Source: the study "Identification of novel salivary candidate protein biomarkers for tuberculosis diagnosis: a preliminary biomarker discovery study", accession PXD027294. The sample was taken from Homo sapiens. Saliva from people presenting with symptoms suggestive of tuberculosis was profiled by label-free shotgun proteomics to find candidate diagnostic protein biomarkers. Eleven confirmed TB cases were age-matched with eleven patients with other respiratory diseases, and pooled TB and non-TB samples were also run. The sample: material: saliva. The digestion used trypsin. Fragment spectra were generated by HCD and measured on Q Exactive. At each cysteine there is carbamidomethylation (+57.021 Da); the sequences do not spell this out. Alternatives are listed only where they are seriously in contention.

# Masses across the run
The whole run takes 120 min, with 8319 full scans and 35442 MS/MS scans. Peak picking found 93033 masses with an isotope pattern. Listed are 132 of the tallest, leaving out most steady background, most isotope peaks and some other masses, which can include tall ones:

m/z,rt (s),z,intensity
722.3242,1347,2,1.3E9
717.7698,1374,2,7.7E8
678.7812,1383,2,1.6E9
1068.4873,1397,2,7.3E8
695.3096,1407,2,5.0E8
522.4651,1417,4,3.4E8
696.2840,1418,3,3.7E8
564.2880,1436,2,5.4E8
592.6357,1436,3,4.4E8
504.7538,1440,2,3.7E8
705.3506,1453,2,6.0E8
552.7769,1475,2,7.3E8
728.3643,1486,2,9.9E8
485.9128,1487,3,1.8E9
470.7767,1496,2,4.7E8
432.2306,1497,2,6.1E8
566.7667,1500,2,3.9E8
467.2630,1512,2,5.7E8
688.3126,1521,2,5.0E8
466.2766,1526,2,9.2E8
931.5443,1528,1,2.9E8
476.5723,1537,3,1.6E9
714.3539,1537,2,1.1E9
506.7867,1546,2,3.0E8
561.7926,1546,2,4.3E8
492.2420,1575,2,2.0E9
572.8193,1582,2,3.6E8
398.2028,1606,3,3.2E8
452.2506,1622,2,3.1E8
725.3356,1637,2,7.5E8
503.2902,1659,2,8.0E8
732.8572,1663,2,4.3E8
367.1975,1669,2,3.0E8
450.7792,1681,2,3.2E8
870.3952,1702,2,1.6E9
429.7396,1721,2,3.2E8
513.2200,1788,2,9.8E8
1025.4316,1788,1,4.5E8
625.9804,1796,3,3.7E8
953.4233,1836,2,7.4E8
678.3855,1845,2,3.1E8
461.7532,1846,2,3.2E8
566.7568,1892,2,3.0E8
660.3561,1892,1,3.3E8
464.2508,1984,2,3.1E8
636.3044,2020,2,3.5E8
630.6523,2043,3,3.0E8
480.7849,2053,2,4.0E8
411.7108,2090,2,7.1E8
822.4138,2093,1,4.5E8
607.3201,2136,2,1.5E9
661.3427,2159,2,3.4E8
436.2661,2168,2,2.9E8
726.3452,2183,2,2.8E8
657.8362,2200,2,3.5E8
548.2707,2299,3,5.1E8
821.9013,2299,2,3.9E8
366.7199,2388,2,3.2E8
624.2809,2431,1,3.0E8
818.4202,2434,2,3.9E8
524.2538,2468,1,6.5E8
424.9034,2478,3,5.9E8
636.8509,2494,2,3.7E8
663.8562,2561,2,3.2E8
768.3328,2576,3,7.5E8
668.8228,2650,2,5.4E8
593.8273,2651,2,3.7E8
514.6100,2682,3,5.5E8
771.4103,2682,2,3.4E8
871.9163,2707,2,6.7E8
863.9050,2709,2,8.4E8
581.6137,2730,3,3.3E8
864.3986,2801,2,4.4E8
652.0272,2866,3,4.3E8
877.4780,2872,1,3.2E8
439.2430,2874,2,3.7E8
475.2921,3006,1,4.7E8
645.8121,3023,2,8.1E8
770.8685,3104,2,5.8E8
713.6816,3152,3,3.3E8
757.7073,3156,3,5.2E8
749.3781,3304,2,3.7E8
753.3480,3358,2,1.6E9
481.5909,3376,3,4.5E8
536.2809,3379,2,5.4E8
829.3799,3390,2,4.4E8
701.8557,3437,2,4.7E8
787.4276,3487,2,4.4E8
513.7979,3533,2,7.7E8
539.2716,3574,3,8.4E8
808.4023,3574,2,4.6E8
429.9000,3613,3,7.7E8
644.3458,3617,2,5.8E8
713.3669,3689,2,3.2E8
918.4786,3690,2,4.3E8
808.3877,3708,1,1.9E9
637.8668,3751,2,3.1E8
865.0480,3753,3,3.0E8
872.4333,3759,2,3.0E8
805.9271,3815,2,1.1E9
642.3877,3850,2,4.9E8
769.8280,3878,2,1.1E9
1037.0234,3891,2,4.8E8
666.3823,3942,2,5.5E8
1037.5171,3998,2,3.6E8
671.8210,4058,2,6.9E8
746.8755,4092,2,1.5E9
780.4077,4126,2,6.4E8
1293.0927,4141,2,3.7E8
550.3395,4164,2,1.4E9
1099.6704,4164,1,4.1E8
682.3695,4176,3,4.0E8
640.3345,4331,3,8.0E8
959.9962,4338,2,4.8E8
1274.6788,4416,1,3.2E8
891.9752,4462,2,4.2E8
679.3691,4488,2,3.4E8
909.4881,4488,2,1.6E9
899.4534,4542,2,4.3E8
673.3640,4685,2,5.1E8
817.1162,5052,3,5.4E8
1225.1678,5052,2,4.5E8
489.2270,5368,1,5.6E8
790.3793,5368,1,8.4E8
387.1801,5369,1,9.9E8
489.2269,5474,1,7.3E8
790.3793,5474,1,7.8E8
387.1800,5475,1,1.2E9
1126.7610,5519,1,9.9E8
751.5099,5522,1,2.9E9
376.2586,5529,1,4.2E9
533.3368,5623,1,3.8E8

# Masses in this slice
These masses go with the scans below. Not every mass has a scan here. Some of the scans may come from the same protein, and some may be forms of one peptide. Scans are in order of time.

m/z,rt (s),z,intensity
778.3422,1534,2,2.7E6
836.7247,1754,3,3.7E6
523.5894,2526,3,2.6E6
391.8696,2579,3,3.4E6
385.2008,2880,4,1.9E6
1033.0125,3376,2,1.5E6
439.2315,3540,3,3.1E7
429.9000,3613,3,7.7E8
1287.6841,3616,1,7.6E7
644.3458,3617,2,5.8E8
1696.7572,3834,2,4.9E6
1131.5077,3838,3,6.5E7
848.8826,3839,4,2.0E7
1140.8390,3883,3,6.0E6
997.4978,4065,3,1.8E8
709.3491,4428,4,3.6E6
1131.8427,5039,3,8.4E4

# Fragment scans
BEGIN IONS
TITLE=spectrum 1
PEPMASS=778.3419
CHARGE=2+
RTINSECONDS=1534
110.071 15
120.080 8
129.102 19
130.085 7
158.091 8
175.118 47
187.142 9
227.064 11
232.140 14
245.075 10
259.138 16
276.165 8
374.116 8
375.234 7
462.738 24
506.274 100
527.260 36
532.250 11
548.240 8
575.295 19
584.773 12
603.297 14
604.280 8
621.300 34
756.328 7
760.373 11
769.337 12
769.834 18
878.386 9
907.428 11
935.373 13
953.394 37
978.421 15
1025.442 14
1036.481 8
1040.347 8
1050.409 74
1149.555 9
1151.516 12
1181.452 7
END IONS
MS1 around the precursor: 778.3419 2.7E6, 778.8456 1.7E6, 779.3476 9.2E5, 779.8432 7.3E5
Call: SGNEDEFRN(deam)MVTR
Confidence: 99%
From: Alpha-amylase 1A (AMY1A, P0DUB6) (or a close relative)
Peak annotations: [(506.274, "y4"), (1050.409, "b9"), (175.118, "y1"), (527.260, "y8^2"), (621.300, "y5"), (462.738, "y7^2"), (769.834, "p-NH3^2"), (259.138, "y2-NH3"), (584.773, "y9^2"), (769.337, "p-H2O^2"), (1151.516, "y9-NH3"), (227.064, "internal ED-H2O"), (760.373, "y6-NH3"), (245.075, "internal ED"), (374.116, "internal EDE"), (158.091, "y1-NH3"), (1036.481, "y8-NH3"), (604.280, "y5-NH3"), (120.080, "immonium F"), (276.165, "y2"), (1181.452, "b10"), (375.234, "y3")]

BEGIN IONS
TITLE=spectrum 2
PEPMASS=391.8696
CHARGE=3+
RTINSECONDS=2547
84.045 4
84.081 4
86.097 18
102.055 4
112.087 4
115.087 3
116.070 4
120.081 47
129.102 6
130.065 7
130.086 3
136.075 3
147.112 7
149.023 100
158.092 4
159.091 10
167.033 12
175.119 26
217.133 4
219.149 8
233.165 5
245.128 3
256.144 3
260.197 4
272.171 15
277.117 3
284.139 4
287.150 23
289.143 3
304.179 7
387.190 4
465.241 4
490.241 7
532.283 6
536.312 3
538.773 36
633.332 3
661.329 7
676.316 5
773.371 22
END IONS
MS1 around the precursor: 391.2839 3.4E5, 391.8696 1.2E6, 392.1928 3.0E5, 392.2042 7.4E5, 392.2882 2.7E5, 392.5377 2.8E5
Call: PFRPWWER
Confidence: 99%
From: Alpha-amylase 1A (AMY1A, P0DUB6) (or a close relative)
Peak annotations: [(120.081, "immonium F"), (538.773, "y7^2"), (175.119, "y1"), (773.371, "y5"), (159.091, "immonium W"), (490.241, "y3"), (676.316, "y4"), (387.190, "y5^2"), (158.092, "y1-NH3"), (102.055, "immonium E"), (465.241, "y6^2"), (112.087, "immonium R-NH3"), (217.133, "a2"), (84.045, "immonium E-H2O"), (245.128, "b2")]

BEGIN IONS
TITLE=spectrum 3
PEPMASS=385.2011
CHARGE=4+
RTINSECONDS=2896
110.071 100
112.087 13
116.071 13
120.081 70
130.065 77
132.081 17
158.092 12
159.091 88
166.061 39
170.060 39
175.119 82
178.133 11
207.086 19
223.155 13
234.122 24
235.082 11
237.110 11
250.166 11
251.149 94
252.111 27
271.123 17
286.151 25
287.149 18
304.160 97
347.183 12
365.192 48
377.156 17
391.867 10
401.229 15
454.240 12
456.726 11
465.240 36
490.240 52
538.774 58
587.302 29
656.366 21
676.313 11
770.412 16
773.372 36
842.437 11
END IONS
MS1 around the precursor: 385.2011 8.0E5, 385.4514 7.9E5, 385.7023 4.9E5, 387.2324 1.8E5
Compared with scan 2, the neutral mass is about 364.19 Da heavier. Shared peaks include that scan's y1, y3, y4, y5, y6^2 and y7^2.
Call: IHNPFRPWWER
Confidence: 99%
From: Alpha-amylase 1A (AMY1A, P0DUB6) (or a close relative)
Peak annotations: [(110.071, "immonium H"), (304.160, "y2"), (251.149, "b2"), (159.091, "immonium W"), (175.119, "y1"), (120.081, "immonium F"), (538.774, "y7^2"), (490.240, "y3"), (365.192, "b3"), (773.372, "y5"), (465.240, "y6^2"), (587.302, "y8^2"), (252.111, "internal HN"), (286.151, "y2-H2O"), (401.229, "internal PFR"), (112.087, "immonium R-NH3"), (223.155, "a2"), (347.183, "b3-H2O"), (158.092, "y1-NH3"), (676.313, "y4"), (456.726, "y6-NH3^2"), (237.110, "y3-NH3^2"), (391.867, "y8^3")]

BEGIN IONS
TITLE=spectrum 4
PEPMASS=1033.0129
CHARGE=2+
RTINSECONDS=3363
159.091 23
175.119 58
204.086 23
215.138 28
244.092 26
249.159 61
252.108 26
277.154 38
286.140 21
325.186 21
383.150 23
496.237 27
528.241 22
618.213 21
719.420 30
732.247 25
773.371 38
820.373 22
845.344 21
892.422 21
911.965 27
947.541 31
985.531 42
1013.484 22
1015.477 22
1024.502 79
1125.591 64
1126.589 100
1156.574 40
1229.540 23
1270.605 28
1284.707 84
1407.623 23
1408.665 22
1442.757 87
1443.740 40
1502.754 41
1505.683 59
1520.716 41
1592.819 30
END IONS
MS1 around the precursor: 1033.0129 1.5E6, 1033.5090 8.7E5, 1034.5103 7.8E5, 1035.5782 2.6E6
Against scan 3, this peptide measures about 527.24 Da heavier. Recurring here: that scan's y1 and y5. Moved by the same mass: that scan's b3 to 892.422 (b8 here).
Call: NENVAIHNPFRPWWER
Confidence: 90%
From: Alpha-amylase 1A (AMY1A, P0DUB6) (or a close relative)
Peak annotations: [(1024.502, "p-NH3^2"), (175.119, "y1"), (1156.574, "y8-NH3"), (773.371, "y5"), (1270.605, "y9-NH3"), (244.092, "b2"), (159.091, "immonium W"), (528.241, "b5"), (892.422, "b8")]

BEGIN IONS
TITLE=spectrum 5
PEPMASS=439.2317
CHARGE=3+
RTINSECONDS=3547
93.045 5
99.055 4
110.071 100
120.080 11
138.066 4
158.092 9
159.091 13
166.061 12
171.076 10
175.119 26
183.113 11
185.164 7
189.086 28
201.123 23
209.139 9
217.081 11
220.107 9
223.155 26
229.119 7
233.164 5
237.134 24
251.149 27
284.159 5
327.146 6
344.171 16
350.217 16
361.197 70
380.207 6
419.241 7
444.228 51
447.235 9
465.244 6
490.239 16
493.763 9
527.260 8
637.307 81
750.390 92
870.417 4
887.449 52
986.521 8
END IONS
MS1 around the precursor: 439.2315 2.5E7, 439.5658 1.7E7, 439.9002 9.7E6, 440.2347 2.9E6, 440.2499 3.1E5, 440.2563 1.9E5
Call: TS(fo)IVHLFEWR
Confidence: 35%
Close rivals: T(fo)SIVHLFEWR - 25%; (fo)-TSIVHLFEWR - 15%; anything else - 25%
The site of the modification is ambiguous.
From: Alpha-amylase 1A (AMY1A, P0DUB6) (or a close relative), if the peptide is right
Peak annotations for the leading candidate: [(110.071, "immonium H"), (750.390, "y5"), (637.307, "y4"), (361.197, "y2"), (887.449, "y6"), (444.228, "y6^2"), (189.086, "a2"), (251.149, "internal HL"), (223.155, "internal HL-CO"), (175.119, "y1"), (237.134, "internal VH"), (201.123, "internal S(fo)I-CO"), (350.217, "internal IVH"), (344.171, "y2-NH3"), (490.239, "y3"), (159.091, "immonium W"), (120.080, "immonium F"), (217.081, "b2"), (209.139, "internal VH-CO"), (158.092, "y1-NH3"), (493.763, "y7^2"), (527.260, "internal HLFE"), (986.521, "y7"), (229.119, "internal S(fo)I"), (465.244, "internal S(fo)IVH"), (870.417, "y6-NH3")]

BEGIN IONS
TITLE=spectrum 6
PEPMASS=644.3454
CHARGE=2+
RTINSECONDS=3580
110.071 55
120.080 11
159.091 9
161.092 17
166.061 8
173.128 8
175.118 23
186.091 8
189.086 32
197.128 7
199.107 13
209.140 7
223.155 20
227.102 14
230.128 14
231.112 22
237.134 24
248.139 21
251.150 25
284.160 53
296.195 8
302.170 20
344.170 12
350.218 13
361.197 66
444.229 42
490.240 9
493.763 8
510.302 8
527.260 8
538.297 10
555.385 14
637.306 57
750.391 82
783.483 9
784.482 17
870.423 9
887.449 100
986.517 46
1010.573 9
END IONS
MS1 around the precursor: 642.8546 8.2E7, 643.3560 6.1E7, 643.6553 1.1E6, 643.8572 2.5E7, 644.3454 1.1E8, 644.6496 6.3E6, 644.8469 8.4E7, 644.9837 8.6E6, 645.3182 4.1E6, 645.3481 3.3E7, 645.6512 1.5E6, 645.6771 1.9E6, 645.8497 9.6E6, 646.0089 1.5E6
Call: TSIVHLFEWR
Confidence: 99%
From: Alpha-amylase 1A (AMY1A, P0DUB6) (or a close relative)
Peak annotations: [(887.449, "y6"), (750.391, "y5"), (361.197, "y2"), (637.306, "y4"), (110.071, "immonium H"), (284.160, "b3-H2O"), (986.517, "y7"), (444.229, "y6^2"), (189.086, "b2"), (251.150, "internal HL"), (237.134, "internal VH"), (175.118, "y1"), (302.170, "b3"), (223.155, "internal HL-CO"), (161.092, "a2"), (350.218, "internal IVH"), (344.170, "y2-NH3"), (120.080, "immonium F"), (538.297, "b5"), (490.240, "y3"), (870.423, "y6-NH3"), (159.091, "immonium W"), (527.260, "internal HLFE"), (510.302, "a5"), (493.763, "y7^2"), (209.140, "internal VH-CO")]

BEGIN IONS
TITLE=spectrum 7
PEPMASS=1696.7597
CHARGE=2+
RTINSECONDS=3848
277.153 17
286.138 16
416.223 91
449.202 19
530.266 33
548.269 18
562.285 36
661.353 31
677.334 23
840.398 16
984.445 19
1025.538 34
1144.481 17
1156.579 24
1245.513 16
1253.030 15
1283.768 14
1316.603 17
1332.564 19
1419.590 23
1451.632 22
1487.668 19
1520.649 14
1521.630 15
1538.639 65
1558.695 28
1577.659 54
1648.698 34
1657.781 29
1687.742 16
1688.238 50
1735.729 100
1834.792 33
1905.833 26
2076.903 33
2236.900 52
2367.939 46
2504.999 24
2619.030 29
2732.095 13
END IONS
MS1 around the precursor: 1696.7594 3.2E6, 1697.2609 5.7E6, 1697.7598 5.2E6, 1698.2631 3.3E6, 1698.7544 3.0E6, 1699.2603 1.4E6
Call: IYVDAVINHMCGNAVSAGTSSTCGSYFNPGSR
Confidence: 99%
From: Alpha-amylase 1A (AMY1A, P0DUB6) (or a close relative)
Peak annotations: [(1735.729, "y17"), (416.223, "y4"), (1577.659, "y15"), (2236.900, "y22"), (1688.238, "p-NH3^2"), (2367.939, "y23"), (562.285, "b5"), (1025.538, "b9"), (1648.698, "y16"), (1834.792, "y18"), (530.266, "y5"), (2076.903, "y21"), (661.353, "b6"), (1657.781, "b15"), (1558.695, "b14"), (1905.833, "y19"), (1156.579, "b10"), (2504.999, "y24"), (677.334, "y6"), (1419.590, "y13"), (1451.632, "y28^2"), (449.202, "internal YVDA"), (984.445, "y9"), (1332.564, "y12"), (1487.668, "b13"), (277.153, "b2"), (1144.481, "y10"), (1316.603, "b11"), (1245.513, "y11"), (840.398, "y7"), (1687.742, "p-H2O^2"), (286.138, "internal VDA"), (1253.030, "y24^2"), (1520.649, "y14")]

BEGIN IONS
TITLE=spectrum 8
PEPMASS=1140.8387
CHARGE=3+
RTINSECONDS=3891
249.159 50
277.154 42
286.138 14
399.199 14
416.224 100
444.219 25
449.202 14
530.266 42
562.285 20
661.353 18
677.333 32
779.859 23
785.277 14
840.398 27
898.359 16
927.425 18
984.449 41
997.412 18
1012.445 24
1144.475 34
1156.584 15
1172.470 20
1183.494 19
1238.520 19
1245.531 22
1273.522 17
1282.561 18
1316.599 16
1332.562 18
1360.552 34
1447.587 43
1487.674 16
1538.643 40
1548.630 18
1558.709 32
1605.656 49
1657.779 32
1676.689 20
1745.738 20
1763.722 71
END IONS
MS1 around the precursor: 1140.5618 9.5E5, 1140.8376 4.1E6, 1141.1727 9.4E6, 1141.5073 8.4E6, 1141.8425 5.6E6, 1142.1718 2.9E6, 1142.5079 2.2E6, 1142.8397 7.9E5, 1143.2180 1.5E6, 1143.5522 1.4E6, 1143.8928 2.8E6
Call: IYVDAVINHMCGNAVSAGTSS(fo)TCGSYFNPGSR
Confidence: 30%
Close rivals: IYVDAVINHMCGNAVSAGTS(fo)STCGSYFNPGSR - 30%; IYVDAVINHMCGNAVSAGTSST(fo)CGSYFNPGSR - 25%; anything else - 15%
The site of the modification is ambiguous.
From: Alpha-amylase 1A (AMY1A, P0DUB6) (or a close relative)
Peak annotations for the leading candidate: [(416.224, "y4"), (1763.722, "y17"), (249.159, "a2"), (1605.656, "y15"), (1447.587, "y13"), (530.266, "y5"), (277.154, "b2"), (984.449, "y9"), (1144.475, "y10"), (1360.552, "y12"), (1657.779, "b15"), (677.333, "y6"), (1558.709, "b14"), (840.398, "y7"), (779.859, "b14^2"), (1245.531, "y11"), (562.285, "b5"), (1676.689, "y16"), (661.353, "b6"), (1548.630, "y14"), (927.425, "y8"), (1487.674, "b13"), (1316.599, "b11"), (1156.584, "b10"), (286.138, "internal VDA"), (399.199, "y4-NH3"), (449.202, "internal YVDA")]

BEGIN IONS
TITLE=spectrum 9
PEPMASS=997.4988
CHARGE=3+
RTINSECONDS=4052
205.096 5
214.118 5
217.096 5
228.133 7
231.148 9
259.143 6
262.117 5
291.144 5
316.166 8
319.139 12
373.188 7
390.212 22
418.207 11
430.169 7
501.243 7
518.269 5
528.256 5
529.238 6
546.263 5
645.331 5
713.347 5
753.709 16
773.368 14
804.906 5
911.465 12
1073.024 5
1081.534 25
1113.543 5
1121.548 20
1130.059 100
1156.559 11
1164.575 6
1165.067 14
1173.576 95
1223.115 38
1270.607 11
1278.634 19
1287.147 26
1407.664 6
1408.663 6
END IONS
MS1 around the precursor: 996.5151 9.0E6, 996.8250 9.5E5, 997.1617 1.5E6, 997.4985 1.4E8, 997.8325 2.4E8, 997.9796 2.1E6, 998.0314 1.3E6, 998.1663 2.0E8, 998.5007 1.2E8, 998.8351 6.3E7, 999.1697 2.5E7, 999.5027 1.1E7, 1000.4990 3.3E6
Call: GFGGVQVSPPNENVAIHNPFRPWWER
Confidence: 99%
From: Alpha-amylase 1A (AMY1A, P0DUB6) (or a close relative)
Peak annotations: [(1130.059, "y18^2"), (1173.576, "y8"), (1223.115, "y20^2"), (1287.147, "y21^2"), (1081.534, "y17^2"), (390.212, "a5"), (1121.548, "y18-NH3^2"), (1278.634, "y21-NH3^2"), (773.368, "y5"), (1165.067, "y19-NH3^2"), (911.465, "y14^2"), (319.139, "b4"), (1156.559, "y8-NH3"), (1270.607, "y9-NH3"), (418.207, "b5"), (228.133, "internal VQ"), (529.238, "b6-NH3"), (1408.663, "b25^2"), (1407.664, "y10-NH3"), (1164.575, "y19-H2O^2"), (546.263, "b6"), (291.144, "a4"), (214.118, "internal NV"), (1073.024, "y17-NH3^2"), (262.117, "b3"), (645.331, "b7"), (205.096, "b2"), (518.269, "a6"), (528.256, "b6-H2O"), (804.906, "y12^2")]

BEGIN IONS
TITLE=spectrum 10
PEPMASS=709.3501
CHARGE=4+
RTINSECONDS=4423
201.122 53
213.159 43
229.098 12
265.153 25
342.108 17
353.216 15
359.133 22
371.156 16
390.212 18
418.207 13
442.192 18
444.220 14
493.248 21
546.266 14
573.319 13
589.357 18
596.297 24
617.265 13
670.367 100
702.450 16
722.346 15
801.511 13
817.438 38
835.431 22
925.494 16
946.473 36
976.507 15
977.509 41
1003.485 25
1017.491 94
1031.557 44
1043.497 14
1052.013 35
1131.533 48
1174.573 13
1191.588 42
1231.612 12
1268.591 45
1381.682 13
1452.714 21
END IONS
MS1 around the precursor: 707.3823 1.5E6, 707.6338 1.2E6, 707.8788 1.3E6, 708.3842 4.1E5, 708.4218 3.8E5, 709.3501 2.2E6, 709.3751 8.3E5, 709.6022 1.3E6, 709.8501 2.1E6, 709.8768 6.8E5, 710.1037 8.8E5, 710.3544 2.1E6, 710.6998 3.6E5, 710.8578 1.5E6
Relative to scan 9, this peptide measures about 156.10 Da lighter. The peaks in common include scan 9's b5 and b6. Moved by the same mass, divided by the ion's charge: scan 9's y5 to 617.265 (y4 here), y8 to 1017.491 (y7 here), y17^2 to 1003.485 (y16^2 here), y18^2 to 1052.013 (y17^2 here).
Call: GFGGVQVSPPNENVAIHNPFRPWWE
Confidence: 90%
From: Alpha-amylase 1A (AMY1A, P0DUB6) (or a close relative)
Peak annotations: [(1017.491, "y7"), (1131.533, "y8"), (1268.591, "y9"), (1052.013, "y17^2"), (1003.485, "y16^2"), (1452.714, "y11"), (390.212, "a5"), (1043.497, "y17-NH3^2"), (546.266, "b6"), (1381.682, "y10"), (418.207, "b5"), (617.265, "y4")]

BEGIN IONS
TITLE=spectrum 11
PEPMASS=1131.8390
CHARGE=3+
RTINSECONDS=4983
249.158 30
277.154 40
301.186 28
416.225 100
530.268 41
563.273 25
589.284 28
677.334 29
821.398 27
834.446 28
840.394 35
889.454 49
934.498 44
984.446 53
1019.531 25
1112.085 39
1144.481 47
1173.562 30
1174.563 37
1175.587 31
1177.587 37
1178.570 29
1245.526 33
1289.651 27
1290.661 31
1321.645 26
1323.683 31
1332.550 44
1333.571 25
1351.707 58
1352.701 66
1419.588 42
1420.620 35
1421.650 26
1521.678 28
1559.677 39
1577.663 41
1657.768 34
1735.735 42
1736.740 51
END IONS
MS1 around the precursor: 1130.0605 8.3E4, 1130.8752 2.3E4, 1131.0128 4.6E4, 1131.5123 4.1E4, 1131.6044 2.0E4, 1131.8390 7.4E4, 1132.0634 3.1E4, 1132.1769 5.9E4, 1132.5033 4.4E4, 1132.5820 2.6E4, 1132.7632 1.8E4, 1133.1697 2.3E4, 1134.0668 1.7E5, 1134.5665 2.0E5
Call: IYVDAVIN(deam)HMCGNAVSAGTSSTCGSYFNPGSR
Confidence: 30%
Close rivals: IYVDAVINHMCGN(deam)AVSAGTSSTCGSYFNPGSR - 20%; IYVDAVINHMCGNAVSAGTSSTCGSYFNPGSR with an M+1 precursor - 10%; anything else - 40%
From: Alpha-amylase 1A (AMY1A, P0DUB6) (or a close relative), if the peptide is right
Peak annotations for the leading candidate: [(416.225, "y4"), (984.446, "y9"), (1736.740, "y17 M+1"), (889.454, "b8"), (1144.481, "y10"), (1332.550, "y12"), (1419.588, "y13"), (1735.735, "y17"), (530.268, "y5"), (1577.663, "y15"), (277.154, "b2"), (1559.677, "b14"), (840.394, "y7"), (1245.526, "y11"), (249.158, "a2"), (677.334, "y6")]

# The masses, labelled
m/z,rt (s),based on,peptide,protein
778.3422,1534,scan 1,SGNEDEFRN(deam)MVTR,AMY1A (or a close relative)
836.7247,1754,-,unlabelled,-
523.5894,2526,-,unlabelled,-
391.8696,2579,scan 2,PFRPWWER,AMY1A (or a close relative)
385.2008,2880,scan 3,IHNPFRPWWER,AMY1A (or a close relative)
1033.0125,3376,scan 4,NENVAIHNPFRPWWER,AMY1A (or a close relative)
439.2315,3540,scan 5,TS(fo)IVHLFEWR (only a guess),"AMY1A (or a close relative), if the peptide is right"
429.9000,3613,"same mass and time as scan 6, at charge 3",TSIVHLFEWR,AMY1A (or a close relative)
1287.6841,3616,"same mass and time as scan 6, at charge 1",TSIVHLFEWR,AMY1A (or a close relative)
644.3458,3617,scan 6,TSIVHLFEWR,AMY1A (or a close relative)
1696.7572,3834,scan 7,IYVDAVINHMCGNAVSAGTSSTCGSYFNPGSR,AMY1A (or a close relative)
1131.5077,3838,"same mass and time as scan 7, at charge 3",IYVDAVINHMCGNAVSAGTSSTCGSYFNPGSR,AMY1A (or a close relative)
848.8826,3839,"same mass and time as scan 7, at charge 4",IYVDAVINHMCGNAVSAGTSSTCGSYFNPGSR,AMY1A (or a close relative)
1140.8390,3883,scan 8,IYVDAVINHMCGNAVSAGTSS(fo)TCGSYFNPGSR (site uncertain),AMY1A (or a close relative)
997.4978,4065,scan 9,GFGGVQVSPPNENVAIHNPFRPWWER,AMY1A (or a close relative)
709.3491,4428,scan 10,GFGGVQVSPPNENVAIHNPFRPWWE,AMY1A (or a close relative)
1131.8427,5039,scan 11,IYVDAVIN(deam)HMCGNAVSAGTSSTCGSYFNPGSR (only a guess),"AMY1A (or a close relative), if the peptide is right"

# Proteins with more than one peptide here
- Scans 1, 2, 3, 4, 6, 7, 8, 9 and 10: 8 peptides of Alpha-amylase 1A (AMY1A, P0DUB6). These scans cover residues 26-35, 51-76, 88-100 and 108-139 of its 511 residues. Each could also come from a close relative. Scans 5 and 11 may belong here too.